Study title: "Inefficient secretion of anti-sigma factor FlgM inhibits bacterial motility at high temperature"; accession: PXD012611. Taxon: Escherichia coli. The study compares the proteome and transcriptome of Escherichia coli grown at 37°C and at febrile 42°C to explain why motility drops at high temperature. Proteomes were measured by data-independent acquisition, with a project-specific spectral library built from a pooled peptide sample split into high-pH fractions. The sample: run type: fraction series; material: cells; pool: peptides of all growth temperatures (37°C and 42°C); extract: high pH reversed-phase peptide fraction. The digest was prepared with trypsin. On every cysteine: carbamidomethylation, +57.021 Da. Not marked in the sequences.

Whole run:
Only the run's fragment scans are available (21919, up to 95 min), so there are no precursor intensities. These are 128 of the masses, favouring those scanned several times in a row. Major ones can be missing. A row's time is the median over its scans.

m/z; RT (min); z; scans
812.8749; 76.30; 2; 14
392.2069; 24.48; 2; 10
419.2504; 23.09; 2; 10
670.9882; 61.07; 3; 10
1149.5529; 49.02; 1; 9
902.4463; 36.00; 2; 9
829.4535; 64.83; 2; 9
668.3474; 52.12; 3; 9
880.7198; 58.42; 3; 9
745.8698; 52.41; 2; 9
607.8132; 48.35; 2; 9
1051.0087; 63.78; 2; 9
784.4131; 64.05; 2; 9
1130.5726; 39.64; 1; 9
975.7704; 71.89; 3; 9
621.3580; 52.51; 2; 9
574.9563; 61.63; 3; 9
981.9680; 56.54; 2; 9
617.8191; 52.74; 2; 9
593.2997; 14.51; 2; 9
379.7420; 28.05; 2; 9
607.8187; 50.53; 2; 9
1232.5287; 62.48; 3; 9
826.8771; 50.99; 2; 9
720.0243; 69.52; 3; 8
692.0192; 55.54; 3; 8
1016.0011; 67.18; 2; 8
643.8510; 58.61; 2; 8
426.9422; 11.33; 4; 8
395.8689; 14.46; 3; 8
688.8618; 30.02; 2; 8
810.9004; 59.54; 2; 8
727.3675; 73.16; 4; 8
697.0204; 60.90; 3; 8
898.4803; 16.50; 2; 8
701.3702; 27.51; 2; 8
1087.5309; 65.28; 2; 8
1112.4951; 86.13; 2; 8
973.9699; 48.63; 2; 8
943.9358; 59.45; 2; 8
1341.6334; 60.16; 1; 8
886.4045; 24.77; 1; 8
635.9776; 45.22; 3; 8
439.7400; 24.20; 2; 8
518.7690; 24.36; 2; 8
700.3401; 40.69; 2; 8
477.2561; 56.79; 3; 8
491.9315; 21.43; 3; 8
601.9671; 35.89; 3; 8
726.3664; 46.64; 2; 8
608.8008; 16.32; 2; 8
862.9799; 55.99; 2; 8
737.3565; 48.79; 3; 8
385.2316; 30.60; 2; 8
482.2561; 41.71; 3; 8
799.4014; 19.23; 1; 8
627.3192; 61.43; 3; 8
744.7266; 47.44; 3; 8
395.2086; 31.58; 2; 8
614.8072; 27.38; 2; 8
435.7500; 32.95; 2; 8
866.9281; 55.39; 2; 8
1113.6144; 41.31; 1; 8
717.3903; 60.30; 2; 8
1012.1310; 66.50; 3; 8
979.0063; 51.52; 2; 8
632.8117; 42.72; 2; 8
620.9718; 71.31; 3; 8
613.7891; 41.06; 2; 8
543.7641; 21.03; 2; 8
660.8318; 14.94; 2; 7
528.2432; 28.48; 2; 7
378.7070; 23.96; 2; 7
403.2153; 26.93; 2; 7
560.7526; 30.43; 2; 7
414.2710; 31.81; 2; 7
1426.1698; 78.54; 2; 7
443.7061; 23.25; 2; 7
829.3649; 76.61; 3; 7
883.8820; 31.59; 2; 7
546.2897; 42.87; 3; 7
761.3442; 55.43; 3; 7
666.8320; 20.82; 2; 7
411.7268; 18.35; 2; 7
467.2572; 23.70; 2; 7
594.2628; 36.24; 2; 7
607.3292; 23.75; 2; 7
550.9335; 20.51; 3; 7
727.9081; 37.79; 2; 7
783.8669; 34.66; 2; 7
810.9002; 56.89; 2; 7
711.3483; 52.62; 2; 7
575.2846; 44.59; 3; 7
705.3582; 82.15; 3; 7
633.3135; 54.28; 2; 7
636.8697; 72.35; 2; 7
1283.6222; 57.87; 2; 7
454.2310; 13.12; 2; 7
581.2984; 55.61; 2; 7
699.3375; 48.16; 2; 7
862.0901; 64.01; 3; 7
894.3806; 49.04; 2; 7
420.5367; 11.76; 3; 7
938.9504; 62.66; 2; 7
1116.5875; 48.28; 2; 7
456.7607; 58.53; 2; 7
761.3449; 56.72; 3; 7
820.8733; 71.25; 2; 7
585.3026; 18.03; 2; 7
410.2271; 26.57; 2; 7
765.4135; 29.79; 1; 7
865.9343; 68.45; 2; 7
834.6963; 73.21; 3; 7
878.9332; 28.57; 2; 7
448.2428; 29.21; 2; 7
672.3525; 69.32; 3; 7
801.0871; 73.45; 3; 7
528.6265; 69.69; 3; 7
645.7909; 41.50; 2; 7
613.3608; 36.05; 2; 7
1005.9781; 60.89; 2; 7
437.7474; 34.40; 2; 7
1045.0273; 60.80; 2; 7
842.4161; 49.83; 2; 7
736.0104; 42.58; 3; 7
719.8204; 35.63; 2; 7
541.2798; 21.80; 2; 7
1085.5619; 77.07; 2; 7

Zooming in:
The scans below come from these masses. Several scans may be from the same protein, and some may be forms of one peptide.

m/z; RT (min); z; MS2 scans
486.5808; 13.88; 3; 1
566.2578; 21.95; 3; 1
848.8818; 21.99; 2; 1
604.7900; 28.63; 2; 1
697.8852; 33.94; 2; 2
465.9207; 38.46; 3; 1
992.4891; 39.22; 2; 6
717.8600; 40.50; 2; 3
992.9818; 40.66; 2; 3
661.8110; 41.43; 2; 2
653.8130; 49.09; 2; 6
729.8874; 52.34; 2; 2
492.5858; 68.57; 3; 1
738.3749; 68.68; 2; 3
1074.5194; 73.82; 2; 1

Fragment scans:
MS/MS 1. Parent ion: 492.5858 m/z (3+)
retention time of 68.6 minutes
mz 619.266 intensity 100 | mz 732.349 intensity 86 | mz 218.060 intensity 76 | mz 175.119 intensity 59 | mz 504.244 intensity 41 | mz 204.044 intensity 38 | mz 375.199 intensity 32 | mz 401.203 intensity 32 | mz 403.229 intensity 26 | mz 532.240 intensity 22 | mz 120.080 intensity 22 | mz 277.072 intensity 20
Peptide call: MSEIAIVLDEAER
Estimated probability: 99%
Source protein: Biosynthetic arginine decarboxylase (speA, Q8XCX9)
Explained peaks: {"y1+": 175.12, "y3+": 375.20, "SEIA internal": 401.20, "y4+": 504.24, "b5+": 532.24, "y5+": 619.27, "y6+": 732.35}

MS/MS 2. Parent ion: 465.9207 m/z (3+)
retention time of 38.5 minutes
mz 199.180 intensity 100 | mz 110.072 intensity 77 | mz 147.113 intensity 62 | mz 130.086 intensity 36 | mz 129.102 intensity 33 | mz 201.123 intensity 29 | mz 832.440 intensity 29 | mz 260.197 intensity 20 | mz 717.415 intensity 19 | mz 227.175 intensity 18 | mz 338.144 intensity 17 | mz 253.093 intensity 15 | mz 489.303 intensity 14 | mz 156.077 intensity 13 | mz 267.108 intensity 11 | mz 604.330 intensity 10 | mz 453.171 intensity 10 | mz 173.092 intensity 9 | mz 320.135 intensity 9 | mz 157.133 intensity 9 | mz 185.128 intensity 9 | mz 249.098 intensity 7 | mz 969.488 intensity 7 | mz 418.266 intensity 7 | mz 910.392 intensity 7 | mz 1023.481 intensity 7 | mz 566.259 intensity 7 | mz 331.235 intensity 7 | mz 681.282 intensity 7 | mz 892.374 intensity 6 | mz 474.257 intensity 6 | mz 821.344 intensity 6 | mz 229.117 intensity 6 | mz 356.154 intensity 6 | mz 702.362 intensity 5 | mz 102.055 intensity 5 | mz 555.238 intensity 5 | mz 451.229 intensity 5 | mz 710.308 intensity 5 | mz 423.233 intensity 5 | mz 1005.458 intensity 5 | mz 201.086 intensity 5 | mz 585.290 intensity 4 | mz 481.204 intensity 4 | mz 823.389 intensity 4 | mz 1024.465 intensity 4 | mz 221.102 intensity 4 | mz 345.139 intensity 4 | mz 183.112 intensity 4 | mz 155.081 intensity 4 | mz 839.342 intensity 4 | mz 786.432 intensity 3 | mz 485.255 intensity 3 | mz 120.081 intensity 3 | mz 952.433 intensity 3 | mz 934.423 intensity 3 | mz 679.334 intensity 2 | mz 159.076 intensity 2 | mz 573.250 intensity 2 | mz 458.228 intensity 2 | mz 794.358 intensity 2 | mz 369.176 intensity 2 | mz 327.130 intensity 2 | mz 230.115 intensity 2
Peptide call: LLAEHN(deam)LDASAIK
Estimated probability: 99%
Source protein: Dihydrolipoyllysine-residue succinyltransferase component of 2-oxoglutarate dehydrogenase complex (sucB, P0AFG7)
Explained peaks: {"Imm-E": 102.06, "Imm-H": 110.07, "y1-H2O+": 129.10, "y1-NH3+": 130.09, "y1+": 147.11, "LA-CO internal": 157.13, "AS internal": 159.08, "AE-CO internal": 173.09, "LA internal": 185.13, "a2+": 199.18, "AE internal": 201.09, "y4-NH3++": 201.12, "b2+": 227.18, "N(deam)L internal": 229.12, "ASA internal": 230.12, "EH-H2O internal": 249.10, "HN(deam) internal": 253.09, "y2+": 260.20, "EH internal": 267.11, "AEH-H2O internal": 320.14, "y3+": 331.24, "AEH internal": 338.14, "DASA internal": 345.14, "y4+": 418.27, "LAEH internal": 451.23, "AEHN(deam) internal": 453.17, "HN(deam)LD internal": 481.20, "y9++": 485.26, "y5+": 489.30, "y11++": 585.29, "y6+": 604.33, "b6+": 679.33, "y7+": 717.42, "y8+": 832.44, "y9+": 969.49}

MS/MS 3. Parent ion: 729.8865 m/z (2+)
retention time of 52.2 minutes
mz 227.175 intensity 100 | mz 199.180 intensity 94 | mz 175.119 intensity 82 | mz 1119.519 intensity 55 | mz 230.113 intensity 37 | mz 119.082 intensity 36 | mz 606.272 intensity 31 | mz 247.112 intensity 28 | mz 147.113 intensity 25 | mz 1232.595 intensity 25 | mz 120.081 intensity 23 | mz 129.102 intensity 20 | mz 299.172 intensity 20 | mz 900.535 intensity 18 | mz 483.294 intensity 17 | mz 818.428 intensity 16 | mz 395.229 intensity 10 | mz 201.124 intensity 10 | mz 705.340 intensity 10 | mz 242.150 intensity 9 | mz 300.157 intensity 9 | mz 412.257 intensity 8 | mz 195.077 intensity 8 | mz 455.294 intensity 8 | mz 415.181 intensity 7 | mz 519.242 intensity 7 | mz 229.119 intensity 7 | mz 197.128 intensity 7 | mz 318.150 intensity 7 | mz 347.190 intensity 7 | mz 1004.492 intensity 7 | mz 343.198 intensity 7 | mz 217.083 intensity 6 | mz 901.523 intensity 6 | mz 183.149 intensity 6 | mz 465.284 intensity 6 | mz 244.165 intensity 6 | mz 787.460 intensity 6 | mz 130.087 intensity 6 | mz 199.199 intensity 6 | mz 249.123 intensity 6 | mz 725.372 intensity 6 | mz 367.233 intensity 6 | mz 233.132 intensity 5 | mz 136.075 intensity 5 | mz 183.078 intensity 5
Peptide call: LLIN(deam)GELVSGEGEK
Estimated probability: 99%
Source protein: Gamma-aminobutyraldehyde dehydrogenase (patD, Q8X9W5)
Explained peaks: {"y1-H2O+": 129.10, "y1-NH3+": 130.09, "y1+": 147.11, "a2+": 199.18, "IN(deam)-CO internal": 201.12, "b2+": 227.18, "IN(deam) internal": 229.12, "GEL internal": 300.16, "IN(deam)GE internal": 415.18, "b4+": 455.29, "y5+": 519.24, "y6+": 606.27, "y7+": 705.34, "y8+": 818.43, "y10+": 1004.49, "y11+": 1119.52, "y12+": 1232.60}

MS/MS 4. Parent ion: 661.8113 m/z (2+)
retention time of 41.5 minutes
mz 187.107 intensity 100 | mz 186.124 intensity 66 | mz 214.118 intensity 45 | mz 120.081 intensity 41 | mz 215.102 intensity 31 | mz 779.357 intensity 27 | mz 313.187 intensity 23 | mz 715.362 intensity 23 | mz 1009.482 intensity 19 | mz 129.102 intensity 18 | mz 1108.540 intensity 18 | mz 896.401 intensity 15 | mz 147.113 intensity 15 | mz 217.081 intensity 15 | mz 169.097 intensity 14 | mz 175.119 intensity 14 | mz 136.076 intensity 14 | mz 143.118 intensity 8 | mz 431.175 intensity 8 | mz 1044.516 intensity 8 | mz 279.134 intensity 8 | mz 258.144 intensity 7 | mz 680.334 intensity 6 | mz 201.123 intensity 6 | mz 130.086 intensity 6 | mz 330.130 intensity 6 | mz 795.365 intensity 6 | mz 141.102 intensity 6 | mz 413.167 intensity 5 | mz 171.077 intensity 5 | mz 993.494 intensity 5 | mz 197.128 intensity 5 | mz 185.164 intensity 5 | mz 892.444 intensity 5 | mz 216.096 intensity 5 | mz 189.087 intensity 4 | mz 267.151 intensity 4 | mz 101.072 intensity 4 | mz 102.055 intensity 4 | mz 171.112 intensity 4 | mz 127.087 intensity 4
Peptide call: DVDTLGM(ox)ADIEK
Estimated probability: 90%
Source protein: Dihydrolipoyllysine-residue succinyltransferase component of 2-oxoglutarate dehydrogenase complex (sucB, P0AFG7)
Explained peaks: {"Imm-E": 102.06, "y1-H2O+": 129.10, "y1-NH3+": 130.09, "y1+": 147.11, "a2+": 187.11, "b2+": 215.10, "y2-H2O+": 258.14, "b3+": 330.13, "b4-H2O+": 413.17, "b4+": 431.18, "y7-CH4SO+": 715.36, "y7+": 779.36, "y8+": 892.44, "y9+": 993.49, "y10-CH4SO+": 1044.52}

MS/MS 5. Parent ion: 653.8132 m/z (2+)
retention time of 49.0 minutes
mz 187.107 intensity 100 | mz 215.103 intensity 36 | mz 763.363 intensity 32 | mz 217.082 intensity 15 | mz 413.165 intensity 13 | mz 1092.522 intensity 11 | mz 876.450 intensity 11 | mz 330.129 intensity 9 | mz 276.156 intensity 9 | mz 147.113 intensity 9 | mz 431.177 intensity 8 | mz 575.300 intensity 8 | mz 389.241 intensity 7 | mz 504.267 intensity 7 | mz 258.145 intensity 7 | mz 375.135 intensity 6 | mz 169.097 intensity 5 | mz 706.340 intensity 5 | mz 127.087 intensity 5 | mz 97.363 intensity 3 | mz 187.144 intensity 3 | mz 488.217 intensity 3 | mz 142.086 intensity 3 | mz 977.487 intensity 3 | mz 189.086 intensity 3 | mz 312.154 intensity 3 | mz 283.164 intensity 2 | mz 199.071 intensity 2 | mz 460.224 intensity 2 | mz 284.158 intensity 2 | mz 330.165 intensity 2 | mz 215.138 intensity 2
Compared with scan 4, the neutral mass is about 16.00 Da lighter. Recurring here: that scan's b2+, b3+, b4+ and y1+. Shifted by that mass: scan 4's y7+ to 763.36, y8+ to 876.45, y9+ to 977.49.
Peptide call: DVDTLGMADIEK
Estimated probability: 99%
Source protein: Dihydrolipoyllysine-residue succinyltransferase component of 2-oxoglutarate dehydrogenase complex (sucB, P0AFG7)
Explained peaks: {"y1+": 147.11, "a2+": 187.11, "TL-CO internal": 187.14, "DT-CO internal": 189.09, "DT-H2O internal": 199.07, "b2+": 215.10, "TL internal": 215.14, "DT internal": 217.08, "y2-H2O+": 258.15, "y2+": 276.16, "DTL-H2O internal": 312.15, "b3+": 330.13, "DTL internal": 330.17, "GMAD internal": 375.14, "y3+": 389.24, "b4-H2O+": 413.17, "b4+": 431.18, "y4+": 504.27, "y5+": 575.30, "y6+": 706.34, "y7+": 763.36, "y8+": 876.45, "y9+": 977.49, "y10+": 1092.52}

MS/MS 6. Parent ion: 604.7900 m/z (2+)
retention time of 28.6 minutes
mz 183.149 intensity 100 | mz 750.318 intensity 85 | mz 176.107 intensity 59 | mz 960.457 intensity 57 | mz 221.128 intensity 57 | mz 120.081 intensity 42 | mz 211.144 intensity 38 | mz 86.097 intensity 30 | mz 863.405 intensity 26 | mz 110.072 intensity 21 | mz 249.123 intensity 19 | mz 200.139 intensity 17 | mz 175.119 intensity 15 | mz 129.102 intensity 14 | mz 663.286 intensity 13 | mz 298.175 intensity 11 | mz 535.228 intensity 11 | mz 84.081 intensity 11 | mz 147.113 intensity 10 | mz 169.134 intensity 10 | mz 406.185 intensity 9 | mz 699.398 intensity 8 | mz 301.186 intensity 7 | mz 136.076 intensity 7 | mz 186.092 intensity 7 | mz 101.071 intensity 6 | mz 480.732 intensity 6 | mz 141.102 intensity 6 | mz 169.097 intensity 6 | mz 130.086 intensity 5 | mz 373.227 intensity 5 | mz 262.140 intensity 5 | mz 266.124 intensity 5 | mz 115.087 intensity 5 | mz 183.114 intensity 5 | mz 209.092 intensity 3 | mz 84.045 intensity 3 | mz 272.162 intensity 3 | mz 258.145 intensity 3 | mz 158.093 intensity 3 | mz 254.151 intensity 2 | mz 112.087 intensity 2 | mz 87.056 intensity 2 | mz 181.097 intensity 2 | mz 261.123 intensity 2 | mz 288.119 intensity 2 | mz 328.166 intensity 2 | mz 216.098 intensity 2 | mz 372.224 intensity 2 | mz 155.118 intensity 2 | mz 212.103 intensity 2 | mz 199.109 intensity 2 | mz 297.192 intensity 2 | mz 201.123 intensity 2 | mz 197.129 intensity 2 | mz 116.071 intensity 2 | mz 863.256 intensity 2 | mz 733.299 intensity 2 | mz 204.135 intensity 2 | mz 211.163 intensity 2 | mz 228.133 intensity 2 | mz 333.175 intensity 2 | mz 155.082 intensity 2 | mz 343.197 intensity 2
Peptide call: FTPLSQEACR
Estimated probability: 99%
Source protein: Ribosome association toxin RatA (ratA, P0AGL5)
Explained peaks: {"Imm-E-H2O": 84.05, "Imm-L/I": 86.10, "Imm-Q": 101.07, "Imm-R-NH3": 112.09, "Imm-F": 120.08, "y1-NH3+": 158.09, "y1+": 175.12, "TP-H2O internal": 181.10, "LS-H2O internal": 183.11, "PL-CO internal": 183.15, "TP internal": 199.11, "LS internal": 201.12, "PL internal": 211.14, "SQ internal": 216.10, "a2+": 221.13, "b2+": 249.12, "PLS internal": 298.18, "b3-H2O+": 328.17, "y3+": 406.19, "y8++": 480.73, "y4+": 535.23, "y5+": 663.29, "y6-NH3+": 733.30, "y6+": 750.32, "y7+": 863.41, "y8+": 960.46}

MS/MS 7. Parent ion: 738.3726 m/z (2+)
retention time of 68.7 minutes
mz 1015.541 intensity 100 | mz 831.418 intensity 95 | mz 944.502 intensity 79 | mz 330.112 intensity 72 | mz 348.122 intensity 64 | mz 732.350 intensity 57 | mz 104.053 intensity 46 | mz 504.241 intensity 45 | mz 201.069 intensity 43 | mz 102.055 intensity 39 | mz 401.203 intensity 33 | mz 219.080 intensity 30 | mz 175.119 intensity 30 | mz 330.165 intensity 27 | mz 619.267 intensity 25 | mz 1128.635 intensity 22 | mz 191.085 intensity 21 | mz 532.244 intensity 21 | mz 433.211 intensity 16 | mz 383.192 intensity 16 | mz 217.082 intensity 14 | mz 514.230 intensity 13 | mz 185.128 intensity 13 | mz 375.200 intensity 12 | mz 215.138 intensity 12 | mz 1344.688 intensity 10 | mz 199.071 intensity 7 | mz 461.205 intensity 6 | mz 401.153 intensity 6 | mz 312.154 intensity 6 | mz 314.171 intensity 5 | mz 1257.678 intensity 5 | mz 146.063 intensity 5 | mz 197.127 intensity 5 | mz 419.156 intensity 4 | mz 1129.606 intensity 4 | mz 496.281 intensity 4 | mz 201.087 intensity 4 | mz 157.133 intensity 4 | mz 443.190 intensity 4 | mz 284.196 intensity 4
The same neutral mass as scan 1, at another charge and at about the same time. Shared peaks include that scan's b5+, y1+, y3+, y4+, y5+ and y6+.
Peptide call: MSEIAIVLDEAER
Estimated probability: 99%
Source protein: Biosynthetic arginine decarboxylase (speA, Q8XCX9)
Explained peaks: {"Imm-E": 102.06, "Imm-M": 104.05, "IA-CO internal": 157.13, "y1+": 175.12, "IA internal": 185.13, "a2+": 191.09, "SE-H2O internal": 199.07, "b2-H2O+": 201.07, "EA internal": 201.09, "SE internal": 217.08, "b2+": 219.08, "AIV internal": 284.20, "SEI-H2O internal": 312.15, "EIA internal": 314.17, "b3-H2O+": 330.11, "SEI internal": 330.17, "b3+": 348.12, "y3+": 375.20, "SEIA internal": 401.20, "a4+": 433.21, "b4+": 461.21, "y4+": 504.24, "b5-H2O+": 514.23, "b5+": 532.24, "y5+": 619.27, "y6+": 732.35, "y7+": 831.42, "y8+": 944.50, "y9+": 1015.54, "y11+": 1257.68, "y12+": 1344.69}

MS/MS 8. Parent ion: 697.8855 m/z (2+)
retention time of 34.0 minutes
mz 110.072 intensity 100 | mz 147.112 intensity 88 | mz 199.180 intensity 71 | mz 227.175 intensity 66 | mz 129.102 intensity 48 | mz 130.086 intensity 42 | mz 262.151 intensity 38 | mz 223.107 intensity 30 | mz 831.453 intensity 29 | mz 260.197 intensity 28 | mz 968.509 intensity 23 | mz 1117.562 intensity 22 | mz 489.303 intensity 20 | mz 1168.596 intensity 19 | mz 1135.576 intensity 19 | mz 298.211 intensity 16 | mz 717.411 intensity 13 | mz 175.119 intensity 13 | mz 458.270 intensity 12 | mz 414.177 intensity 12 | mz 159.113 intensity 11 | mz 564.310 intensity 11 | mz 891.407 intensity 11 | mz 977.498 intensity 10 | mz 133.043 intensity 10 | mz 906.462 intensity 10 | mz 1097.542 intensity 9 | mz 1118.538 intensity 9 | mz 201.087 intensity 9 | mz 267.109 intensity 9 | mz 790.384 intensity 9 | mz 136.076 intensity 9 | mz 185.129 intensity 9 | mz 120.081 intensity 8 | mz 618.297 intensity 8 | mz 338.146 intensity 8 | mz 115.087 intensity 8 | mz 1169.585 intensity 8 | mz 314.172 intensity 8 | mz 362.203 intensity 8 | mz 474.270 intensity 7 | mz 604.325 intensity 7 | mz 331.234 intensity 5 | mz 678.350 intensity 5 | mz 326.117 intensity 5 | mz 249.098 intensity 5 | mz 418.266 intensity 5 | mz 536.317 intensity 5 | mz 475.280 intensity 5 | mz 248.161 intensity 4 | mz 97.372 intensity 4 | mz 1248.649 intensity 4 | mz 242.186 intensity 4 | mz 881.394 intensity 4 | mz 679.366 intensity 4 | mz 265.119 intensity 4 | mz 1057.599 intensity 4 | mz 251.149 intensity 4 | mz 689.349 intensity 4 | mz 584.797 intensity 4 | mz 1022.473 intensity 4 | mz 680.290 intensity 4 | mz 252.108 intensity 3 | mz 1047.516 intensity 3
Relative to scan 2, the neutral mass is about 0.98 Da lighter. Shared peaks include that scan's b2+, y1+, y2+, y3+, y4+, y5+, y6+ and y7+. Moved by the same mass, divided by the ion's charge: that scan's b6+ to 678.35, y8+ to 831.45, y9+ to 968.51, y11++ to 584.80.
Peptide call: LLAEHNLDASAIK
Estimated probability: 99%
Source protein: Dihydrolipoyllysine-residue succinyltransferase component of 2-oxoglutarate dehydrogenase complex (sucB, P0AFG7)
Explained peaks: {"Imm-H": 110.07, "y1-H2O+": 129.10, "y1-NH3+": 130.09, "y1+": 147.11, "LA internal": 185.13, "a2+": 199.18, "AE internal": 201.09, "b2+": 227.18, "y2-H2O+": 242.19, "EH-H2O internal": 249.10, "HN internal": 252.11, "y2+": 260.20, "EH internal": 267.11, "b3+": 298.21, "LAE internal": 314.17, "y3+": 331.23, "AEH internal": 338.15, "y4+": 418.27, "y5+": 489.30, "a5+": 536.32, "b5+": 564.31, "y11++": 584.80, "y6+": 604.33, "b6+": 678.35, "y7+": 717.41, "y8+": 831.45, "b8+": 906.46, "y9+": 968.51, "b9+": 977.50, "b10-NH3+": 1047.52, "y10+": 1097.54, "b11-H2O+": 1117.56, "b11-NH3+": 1118.54, "b11+": 1135.58, "y11+": 1168.60, "b12+": 1248.65}

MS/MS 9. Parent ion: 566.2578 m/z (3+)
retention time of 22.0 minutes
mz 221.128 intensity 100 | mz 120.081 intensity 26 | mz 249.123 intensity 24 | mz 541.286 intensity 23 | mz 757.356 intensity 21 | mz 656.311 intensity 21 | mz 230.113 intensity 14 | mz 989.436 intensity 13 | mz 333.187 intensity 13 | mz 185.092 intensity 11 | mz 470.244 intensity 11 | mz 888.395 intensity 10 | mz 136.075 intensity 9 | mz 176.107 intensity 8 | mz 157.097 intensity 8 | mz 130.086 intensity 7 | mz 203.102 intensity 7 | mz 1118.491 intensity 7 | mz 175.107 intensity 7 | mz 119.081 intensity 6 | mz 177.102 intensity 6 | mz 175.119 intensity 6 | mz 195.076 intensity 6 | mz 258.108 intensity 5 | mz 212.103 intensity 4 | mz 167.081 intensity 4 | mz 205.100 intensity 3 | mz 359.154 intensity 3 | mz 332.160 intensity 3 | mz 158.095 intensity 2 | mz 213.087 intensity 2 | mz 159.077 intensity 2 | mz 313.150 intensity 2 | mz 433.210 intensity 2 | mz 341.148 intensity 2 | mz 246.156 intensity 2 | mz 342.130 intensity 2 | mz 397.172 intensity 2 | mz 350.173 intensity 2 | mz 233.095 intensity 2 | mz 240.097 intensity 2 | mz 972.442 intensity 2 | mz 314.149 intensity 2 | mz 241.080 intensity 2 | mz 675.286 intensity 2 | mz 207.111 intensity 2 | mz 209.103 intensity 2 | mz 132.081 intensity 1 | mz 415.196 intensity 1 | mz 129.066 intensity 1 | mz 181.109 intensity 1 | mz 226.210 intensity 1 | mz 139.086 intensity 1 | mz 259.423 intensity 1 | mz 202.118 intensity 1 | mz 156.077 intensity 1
Peptide call: TFTTQETMTN(deam)AHSAR
Estimated probability: 99%
Source protein: Glucose-6-phosphate isomerase (pgi, P0A6T2)
Explained peaks: {"Imm-F": 120.08, "y1-NH3+": 158.10, "SA internal": 159.08, "TT-CO internal": 175.11, "y1+": 175.12, "AH-CO internal": 181.11, "TT-H2O internal": 185.09, "TQ-CO internal": 202.12, "TT internal": 203.10, "TM-CO internal": 205.10, "AH internal": 209.10, "TQ-H2O internal": 212.10, "a2+": 221.13, "TQ internal": 230.11, "TM internal": 233.10, "QE-H2O internal": 240.10, "y2+": 246.16, "b2+": 249.12, "QE internal": 258.11, "b3-H2O+": 332.16, "y3+": 333.19, "TQE-H2O internal": 341.15, "b3+": 350.17, "TQE internal": 359.15, "b4-H2O+": 433.21, "y4+": 470.24, "y5+": 541.29, "y6+": 656.31, "y7+": 757.36, "y8+": 888.40, "y9+": 989.44, "y10+": 1118.49}

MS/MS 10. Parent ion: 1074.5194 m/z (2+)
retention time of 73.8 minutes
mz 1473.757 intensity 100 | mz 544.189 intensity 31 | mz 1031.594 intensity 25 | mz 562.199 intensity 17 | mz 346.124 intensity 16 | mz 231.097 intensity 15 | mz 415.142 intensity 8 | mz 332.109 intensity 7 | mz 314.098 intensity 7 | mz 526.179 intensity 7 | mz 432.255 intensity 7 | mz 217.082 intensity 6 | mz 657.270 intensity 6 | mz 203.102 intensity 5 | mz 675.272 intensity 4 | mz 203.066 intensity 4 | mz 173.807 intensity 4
Peptide call: TEDSEIPDTEPFILEGLSR
Estimated probability: 90%
Source protein: RecBCD enzyme subunit RecC (recC, P07648)
Explained peaks: {"DS internal": 203.07, "a2+": 203.10, "SE internal": 217.08, "b2+": 231.10, "EDS-H2O internal": 314.10, "EDS internal": 332.11, "b3+": 346.12, "b4-H2O+": 415.14, "y4+": 432.26, "b5-H2O+": 544.19, "b5+": 562.20, "b6-H2O+": 657.27, "y9+": 1031.59, "y13+": 1473.76}

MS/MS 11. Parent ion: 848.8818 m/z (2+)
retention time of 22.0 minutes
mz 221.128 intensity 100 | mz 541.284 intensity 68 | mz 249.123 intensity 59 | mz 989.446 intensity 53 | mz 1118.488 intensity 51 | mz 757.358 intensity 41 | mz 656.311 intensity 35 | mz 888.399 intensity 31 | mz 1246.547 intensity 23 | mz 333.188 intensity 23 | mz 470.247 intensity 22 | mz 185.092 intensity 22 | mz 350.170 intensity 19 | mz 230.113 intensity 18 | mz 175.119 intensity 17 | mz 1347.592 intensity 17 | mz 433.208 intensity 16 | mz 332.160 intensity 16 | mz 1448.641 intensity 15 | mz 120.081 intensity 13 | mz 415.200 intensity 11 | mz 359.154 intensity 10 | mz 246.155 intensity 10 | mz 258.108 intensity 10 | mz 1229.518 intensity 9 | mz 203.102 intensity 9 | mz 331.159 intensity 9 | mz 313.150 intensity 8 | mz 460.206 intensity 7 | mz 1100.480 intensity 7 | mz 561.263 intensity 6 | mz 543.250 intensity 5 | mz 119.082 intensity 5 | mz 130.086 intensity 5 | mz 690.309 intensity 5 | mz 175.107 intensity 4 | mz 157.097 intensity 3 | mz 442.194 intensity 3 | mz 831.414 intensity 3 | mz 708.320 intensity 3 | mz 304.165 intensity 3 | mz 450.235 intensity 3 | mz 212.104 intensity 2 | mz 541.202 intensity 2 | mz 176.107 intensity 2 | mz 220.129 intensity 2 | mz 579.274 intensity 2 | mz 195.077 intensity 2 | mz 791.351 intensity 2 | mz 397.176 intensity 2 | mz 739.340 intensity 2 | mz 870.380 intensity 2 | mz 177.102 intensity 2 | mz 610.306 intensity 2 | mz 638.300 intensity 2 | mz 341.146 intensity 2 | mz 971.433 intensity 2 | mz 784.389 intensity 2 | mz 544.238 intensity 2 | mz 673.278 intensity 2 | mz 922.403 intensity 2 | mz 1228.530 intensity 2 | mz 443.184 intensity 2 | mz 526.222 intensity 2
The same neutral mass as scan 9, at another charge and at about the same time. The peaks in common include scan 9's y3+, y4+, y5+, y6+, y7+, y8+, y9+ and y10+.
Peptide call: TFTTQETMTN(deam)AHSAR
Estimated probability: 99%
Source protein: Glucose-6-phosphate isomerase (pgi, P0A6T2)
Explained peaks: {"Imm-F": 120.08, "TT-CO internal": 175.11, "y1+": 175.12, "TT-H2O internal": 185.09, "TT internal": 203.10, "TQ-H2O internal": 212.10, "a2+": 221.13, "TQ internal": 230.11, "y2+": 246.16, "b2+": 249.12, "QE internal": 258.11, "TTQ-H2O internal": 313.15, "TTQ internal": 331.16, "b3-H2O+": 332.16, "y3+": 333.19, "TQE-H2O internal": 341.15, "b3+": 350.17, "TQE internal": 359.15, "b4-H2O+": 433.21, "TTQE internal": 460.21, "y4+": 470.25, "y5+": 541.28, "b5-H2O+": 561.26, "b5+": 579.27, "y6-H2O+": 638.30, "y6+": 656.31, "b6-H2O+": 690.31, "b6+": 708.32, "y7-H2O+": 739.34, "y7+": 757.36, "b7-H2O+": 791.35, "y8-H2O+": 870.38, "y8+": 888.40, "b8-H2O+": 922.40, "y9-H2O+": 971.43, "y9+": 989.45, "y10-H2O+": 1100.48, "y10+": 1118.49, "y11-H2O+": 1228.53, "y11-NH3+": 1229.52, "y11+": 1246.55, "y12+": 1347.59, "y13+": 1448.64}

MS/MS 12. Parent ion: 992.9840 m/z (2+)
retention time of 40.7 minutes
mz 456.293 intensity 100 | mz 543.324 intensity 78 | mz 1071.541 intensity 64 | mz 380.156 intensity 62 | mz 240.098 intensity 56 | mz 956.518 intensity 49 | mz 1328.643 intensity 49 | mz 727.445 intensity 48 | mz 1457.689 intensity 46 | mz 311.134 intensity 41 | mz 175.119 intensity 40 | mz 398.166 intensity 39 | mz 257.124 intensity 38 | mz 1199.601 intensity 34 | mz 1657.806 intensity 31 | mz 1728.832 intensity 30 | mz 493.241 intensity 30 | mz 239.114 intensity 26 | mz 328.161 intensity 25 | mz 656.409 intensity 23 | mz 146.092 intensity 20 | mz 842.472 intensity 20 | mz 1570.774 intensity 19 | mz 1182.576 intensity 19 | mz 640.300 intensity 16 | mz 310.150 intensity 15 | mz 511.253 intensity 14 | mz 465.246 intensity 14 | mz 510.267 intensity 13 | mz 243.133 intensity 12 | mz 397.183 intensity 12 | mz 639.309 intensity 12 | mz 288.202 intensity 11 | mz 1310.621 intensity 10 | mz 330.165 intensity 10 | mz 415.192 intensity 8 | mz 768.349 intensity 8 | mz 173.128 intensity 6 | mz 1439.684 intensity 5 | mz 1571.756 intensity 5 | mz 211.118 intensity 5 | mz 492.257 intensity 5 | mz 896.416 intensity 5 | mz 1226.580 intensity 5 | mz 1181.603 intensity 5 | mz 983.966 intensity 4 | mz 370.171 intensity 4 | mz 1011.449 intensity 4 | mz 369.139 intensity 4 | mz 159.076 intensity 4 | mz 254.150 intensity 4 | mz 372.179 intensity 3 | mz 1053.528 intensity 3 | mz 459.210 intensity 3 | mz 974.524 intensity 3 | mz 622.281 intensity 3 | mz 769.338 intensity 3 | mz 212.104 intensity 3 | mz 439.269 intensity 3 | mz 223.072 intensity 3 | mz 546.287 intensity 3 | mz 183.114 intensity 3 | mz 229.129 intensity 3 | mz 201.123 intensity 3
Peptide call: QQASLEEQN(deam)NDALSPAIR
Estimated probability: 98%
Source protein: Dihydrolipoyllysine-residue succinyltransferase component of 2-oxoglutarate dehydrogenase complex (sucB, P0AFG7)
Explained peaks: {"AS internal": 159.08, "SL-CO internal": 173.13, "y1+": 175.12, "SL-H2O internal": 183.11, "SL internal": 201.12, "a2+": 229.13, "b2-H2O+": 239.11, "b2-NH3+": 240.10, "LE internal": 243.13, "b2+": 257.12, "y2+": 288.20, "b3-H2O+": 310.15, "b3-NH3+": 311.13, "b3+": 328.16, "SLE internal": 330.17, "LEE internal": 372.18, "b4-H2O+": 397.18, "b4-NH3+": 398.17, "b4+": 415.19, "y4-NH3+": 439.27, "y4+": 456.29, "SLEE internal": 459.21, "b5-H2O+": 510.27, "b5-NH3+": 511.25, "y5+": 543.32, "b6-H2O+": 639.31, "y6+": 656.41, "y7+": 727.45, "b7-H2O+": 768.35, "b7-NH3+": 769.34, "y8+": 842.47, "b8-H2O+": 896.42, "y9+": 956.52, "y10-H2O+": 1053.53, "y10+": 1071.54, "y11-NH3+": 1182.58, "y11+": 1199.60, "y12-H2O+": 1310.62, "y12+": 1328.64, "y13-H2O+": 1439.68, "y13+": 1457.69, "y14+": 1570.77, "y15+": 1657.81, "y16+": 1728.83}

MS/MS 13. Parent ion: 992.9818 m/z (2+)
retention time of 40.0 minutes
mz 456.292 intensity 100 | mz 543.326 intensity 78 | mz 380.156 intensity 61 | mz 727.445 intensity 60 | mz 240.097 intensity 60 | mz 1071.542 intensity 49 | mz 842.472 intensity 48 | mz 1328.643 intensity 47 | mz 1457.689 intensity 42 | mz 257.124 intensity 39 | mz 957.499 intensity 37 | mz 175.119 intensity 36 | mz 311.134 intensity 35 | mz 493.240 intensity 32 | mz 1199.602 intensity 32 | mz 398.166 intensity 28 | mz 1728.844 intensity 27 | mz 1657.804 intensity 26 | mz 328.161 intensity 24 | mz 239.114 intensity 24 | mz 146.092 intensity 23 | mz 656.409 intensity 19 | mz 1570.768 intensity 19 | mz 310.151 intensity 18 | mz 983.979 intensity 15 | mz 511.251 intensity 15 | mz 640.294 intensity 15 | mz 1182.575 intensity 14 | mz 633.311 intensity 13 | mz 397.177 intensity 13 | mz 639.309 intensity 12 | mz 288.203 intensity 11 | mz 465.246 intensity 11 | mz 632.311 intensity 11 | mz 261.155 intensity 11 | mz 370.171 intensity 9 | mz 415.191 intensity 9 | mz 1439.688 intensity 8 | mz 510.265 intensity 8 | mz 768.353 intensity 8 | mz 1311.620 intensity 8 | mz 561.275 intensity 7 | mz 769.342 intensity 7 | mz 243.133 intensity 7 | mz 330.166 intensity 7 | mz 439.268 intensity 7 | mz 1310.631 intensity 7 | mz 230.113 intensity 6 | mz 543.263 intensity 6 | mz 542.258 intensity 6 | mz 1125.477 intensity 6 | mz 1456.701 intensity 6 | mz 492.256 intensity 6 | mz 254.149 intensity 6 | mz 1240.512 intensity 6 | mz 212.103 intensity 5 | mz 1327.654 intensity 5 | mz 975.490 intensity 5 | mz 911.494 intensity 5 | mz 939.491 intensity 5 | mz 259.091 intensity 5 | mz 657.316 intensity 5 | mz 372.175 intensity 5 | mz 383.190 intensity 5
Same precursor as scan 12. A modification may sit on another residue here, which would move the fragments between the two sites. The peaks in common include that scan's y8+, y10+, y11+, y12+, y13+, y14+, y15+ and y16+.
Peptide call: QQASLEEQNN(deam)DALSPAIR
Estimated probability: 98%
Source protein: Dihydrolipoyllysine-residue succinyltransferase component of 2-oxoglutarate dehydrogenase complex (sucB, P0AFG7)
Explained peaks: {"y1+": 175.12, "b2-H2O+": 239.11, "b2-NH3+": 240.10, "LE internal": 243.13, "b2+": 257.12, "EE internal": 259.09, "y2+": 288.20, "b3-H2O+": 310.15, "b3-NH3+": 311.13, "b3+": 328.16, "SLE internal": 330.17, "LEE internal": 372.18, "b4-NH3+": 398.17, "b4+": 415.19, "y4-NH3+": 439.27, "y4+": 456.29, "b5-H2O+": 510.27, "b5-NH3+": 511.25, "y5+": 543.33, "b6-H2O+": 639.31, "b6-NH3+": 640.29, "y6+": 656.41, "b6+": 657.32, "y7+": 727.45, "b7-H2O+": 768.35, "b7-NH3+": 769.34, "y8+": 842.47, "y9-H2O+": 939.49, "y9+": 957.50, "precursor-H2O++": 983.98, "y10+": 1071.54, "b10-H2O+": 1125.48, "y11-NH3+": 1182.58, "y11+": 1199.60, "b11-H2O+": 1240.51, "y12-H2O+": 1310.63, "y12-NH3+": 1311.62, "y12+": 1328.64, "y13+": 1457.69, "y14+": 1570.77, "y15+": 1657.80, "y16+": 1728.84}

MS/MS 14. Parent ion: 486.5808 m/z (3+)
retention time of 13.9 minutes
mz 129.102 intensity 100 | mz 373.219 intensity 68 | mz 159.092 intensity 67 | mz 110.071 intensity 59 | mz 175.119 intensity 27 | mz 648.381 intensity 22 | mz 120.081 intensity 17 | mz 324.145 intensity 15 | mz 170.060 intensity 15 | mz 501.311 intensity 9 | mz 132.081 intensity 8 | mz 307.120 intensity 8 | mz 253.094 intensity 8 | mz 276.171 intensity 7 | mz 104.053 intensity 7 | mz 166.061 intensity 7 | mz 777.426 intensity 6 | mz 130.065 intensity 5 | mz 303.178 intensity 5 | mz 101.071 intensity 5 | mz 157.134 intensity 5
Peptide call: WHDNKEFKPTR
Estimated probability: 99%
Source protein: Dipeptide-binding protein (dppA, P23847)
Explained peaks: {"Imm-H": 110.07, "Imm-F": 120.08, "Imm-W": 159.09, "y1+": 175.12, "HD internal": 253.09, "FK internal": 276.17, "b2+": 324.15, "y3+": 373.22, "y4+": 501.31, "y5+": 648.38, "y6+": 777.43}

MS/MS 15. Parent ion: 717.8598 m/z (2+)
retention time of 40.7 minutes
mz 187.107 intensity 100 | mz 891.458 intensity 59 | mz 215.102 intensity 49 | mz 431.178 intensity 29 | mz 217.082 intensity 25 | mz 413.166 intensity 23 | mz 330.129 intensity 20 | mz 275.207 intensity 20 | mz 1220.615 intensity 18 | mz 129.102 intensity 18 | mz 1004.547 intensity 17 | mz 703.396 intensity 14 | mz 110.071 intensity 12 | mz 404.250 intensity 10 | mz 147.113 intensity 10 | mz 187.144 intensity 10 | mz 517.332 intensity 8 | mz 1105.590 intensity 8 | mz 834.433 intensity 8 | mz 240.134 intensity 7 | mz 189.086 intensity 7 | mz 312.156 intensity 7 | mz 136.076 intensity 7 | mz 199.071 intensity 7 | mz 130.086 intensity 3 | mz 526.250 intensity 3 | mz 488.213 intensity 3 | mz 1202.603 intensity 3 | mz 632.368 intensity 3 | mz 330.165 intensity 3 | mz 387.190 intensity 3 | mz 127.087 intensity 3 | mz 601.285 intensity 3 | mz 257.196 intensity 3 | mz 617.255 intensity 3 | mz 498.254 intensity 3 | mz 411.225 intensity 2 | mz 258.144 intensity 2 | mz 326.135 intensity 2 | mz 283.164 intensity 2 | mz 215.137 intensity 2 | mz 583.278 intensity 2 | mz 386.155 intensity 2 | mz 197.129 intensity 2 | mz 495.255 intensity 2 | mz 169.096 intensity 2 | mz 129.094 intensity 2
Against scan 5, this peptide measures about 128.09 Da heavier. Recurring here: that scan's b2+, b3+, b4+ and y1+. Shifted by that mass: scan 5's y2+ to 404.25 (y3+ here), y3+ to 517.33 (y4+ here), y4+ to 632.37 (y5+ here), y5+ to 703.40 (y6+ here), y6+ to 834.43 (y7+ here).
Peptide call: DVDTLGMADIEKK
Estimated probability: 99%
Source protein: Dihydrolipoyllysine-residue succinyltransferase component of 2-oxoglutarate dehydrogenase complex (sucB, P0AFG7)
Explained peaks: {"y1-H2O+": 129.10, "y1-NH3+": 130.09, "y1+": 147.11, "a2+": 187.11, "TL-CO internal": 187.14, "DT-CO internal": 189.09, "TL-H2O internal": 197.13, "DT-H2O internal": 199.07, "b2+": 215.10, "TL internal": 215.14, "DT internal": 217.08, "EK-H2O internal": 240.13, "y2-H2O+": 257.20, "EK internal": 258.14, "y2+": 275.21, "DTL-H2O internal": 312.16, "b3+": 330.13, "DTL internal": 330.17, "y3+": 404.25, "b4-H2O+": 413.17, "b4+": 431.18, "y4+": 517.33, "b5-H2O+": 526.25, "b6-H2O+": 583.28, "b6+": 601.29, "y5+": 632.37, "y6+": 703.40, "y7+": 834.43, "y8+": 891.46, "y9+": 1004.55, "y10+": 1105.59, "y11-H2O+": 1202.60, "y11+": 1220.62}

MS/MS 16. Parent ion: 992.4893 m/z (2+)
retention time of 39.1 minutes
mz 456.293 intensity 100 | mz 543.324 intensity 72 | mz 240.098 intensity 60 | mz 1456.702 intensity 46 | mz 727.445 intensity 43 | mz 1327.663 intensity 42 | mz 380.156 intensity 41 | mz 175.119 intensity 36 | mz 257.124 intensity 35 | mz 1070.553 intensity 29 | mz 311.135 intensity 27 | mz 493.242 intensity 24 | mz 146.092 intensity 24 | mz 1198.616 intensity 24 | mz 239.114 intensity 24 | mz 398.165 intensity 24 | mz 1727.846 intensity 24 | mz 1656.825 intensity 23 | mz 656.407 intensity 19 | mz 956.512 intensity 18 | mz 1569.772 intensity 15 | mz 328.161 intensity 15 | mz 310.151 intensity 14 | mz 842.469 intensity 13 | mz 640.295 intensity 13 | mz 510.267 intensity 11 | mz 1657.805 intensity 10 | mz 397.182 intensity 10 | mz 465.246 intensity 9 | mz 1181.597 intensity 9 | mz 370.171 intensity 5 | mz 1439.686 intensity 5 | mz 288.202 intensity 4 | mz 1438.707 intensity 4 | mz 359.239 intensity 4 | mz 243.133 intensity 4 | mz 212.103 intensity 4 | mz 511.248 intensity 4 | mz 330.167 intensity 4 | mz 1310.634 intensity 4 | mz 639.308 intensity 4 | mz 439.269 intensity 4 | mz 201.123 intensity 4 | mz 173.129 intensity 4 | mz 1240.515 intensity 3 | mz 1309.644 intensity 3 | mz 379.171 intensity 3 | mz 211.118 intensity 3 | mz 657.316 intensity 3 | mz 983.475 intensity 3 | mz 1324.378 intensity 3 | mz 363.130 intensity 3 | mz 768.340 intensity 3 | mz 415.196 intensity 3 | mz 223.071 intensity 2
Compared with scan 13, the neutral mass is about 0.99 Da lighter. Shared peaks include scan 13's b6+, y1+, y2+, y4+, y5+, y6+, y7+ and y8+. Moved by the same mass: that scan's y9+ to 956.51, y10+ to 1070.55, y11+ to 1198.62, y12+ to 1327.66, y13+ to 1456.70.
Peptide call: QQASLEEQNNDALSPAIR
Estimated probability: 99%
Source protein: Dihydrolipoyllysine-residue succinyltransferase component of 2-oxoglutarate dehydrogenase complex (sucB, P0AFG7)
Explained peaks: {"SL-CO internal": 173.13, "y1+": 175.12, "SL internal": 201.12, "b2-H2O+": 239.11, "b2-NH3+": 240.10, "LE internal": 243.13, "b2+": 257.12, "y2+": 288.20, "b3-H2O+": 310.15, "b3-NH3+": 311.14, "b3+": 328.16, "SLE internal": 330.17, "y3+": 359.24, "b4-H2O+": 397.18, "b4-NH3+": 398.17, "b4+": 415.20, "y4-NH3+": 439.27, "y4+": 456.29, "b5-H2O+": 510.27, "b5-NH3+": 511.25, "y5+": 543.32, "b6-H2O+": 639.31, "b6-NH3+": 640.30, "y6+": 656.41, "b6+": 657.32, "y7+": 727.45, "b7-H2O+": 768.34, "y8+": 842.47, "y9+": 956.51, "precursor-H2O++": 983.48, "y10+": 1070.55, "y11-NH3+": 1181.60, "y11+": 1198.62, "b11-NH3+": 1240.52, "y12-H2O+": 1309.64, "y12-NH3+": 1310.63, "y12+": 1327.66, "y13-H2O+": 1438.71, "y13-NH3+": 1439.69, "y13+": 1456.70, "y14+": 1569.77, "y15+": 1656.83, "y16+": 1727.85}

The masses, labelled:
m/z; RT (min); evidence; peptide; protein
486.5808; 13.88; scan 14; WHDNKEFKPTR; dppA
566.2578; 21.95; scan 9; TFTTQETMTN(deam)AHSAR; pgi
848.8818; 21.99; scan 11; TFTTQETMTN(deam)AHSAR; pgi
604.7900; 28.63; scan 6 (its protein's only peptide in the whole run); FTPLSQEACR; ratA (rests on one peptide)
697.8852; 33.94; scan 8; LLAEHNLDASAIK; sucB
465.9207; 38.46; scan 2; LLAEHN(deam)LDASAIK; sucB
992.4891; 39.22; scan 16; QQASLEEQNNDALSPAIR; sucB
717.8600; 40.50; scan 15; DVDTLGMADIEKK; sucB
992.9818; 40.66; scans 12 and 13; QQASLEEQNN(deam)DALSPAIR; sucB
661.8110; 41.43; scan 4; DVDTLGM(ox)ADIEK; sucB
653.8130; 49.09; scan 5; DVDTLGMADIEK; sucB
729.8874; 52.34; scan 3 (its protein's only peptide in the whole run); LLIN(deam)GELVSGEGEK; patD (rests on one peptide)
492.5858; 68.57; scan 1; MSEIAIVLDEAER; speA
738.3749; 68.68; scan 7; MSEIAIVLDEAER; speA
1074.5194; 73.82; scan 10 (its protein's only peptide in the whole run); TEDSEIPDTEPFILEGLSR; recC (rests on one peptide)

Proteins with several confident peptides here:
- Scans 2, 4, 5, 8, 12, 13, 15 and 16: 4 peptides of Dihydrolipoyllysine-residue succinyltransferase component of 2-oxoglutarate dehydrogenase complex (sucB, P0AFG7). These scans cover residues 102-119, 121-133 and 286-298 of its 405 residues.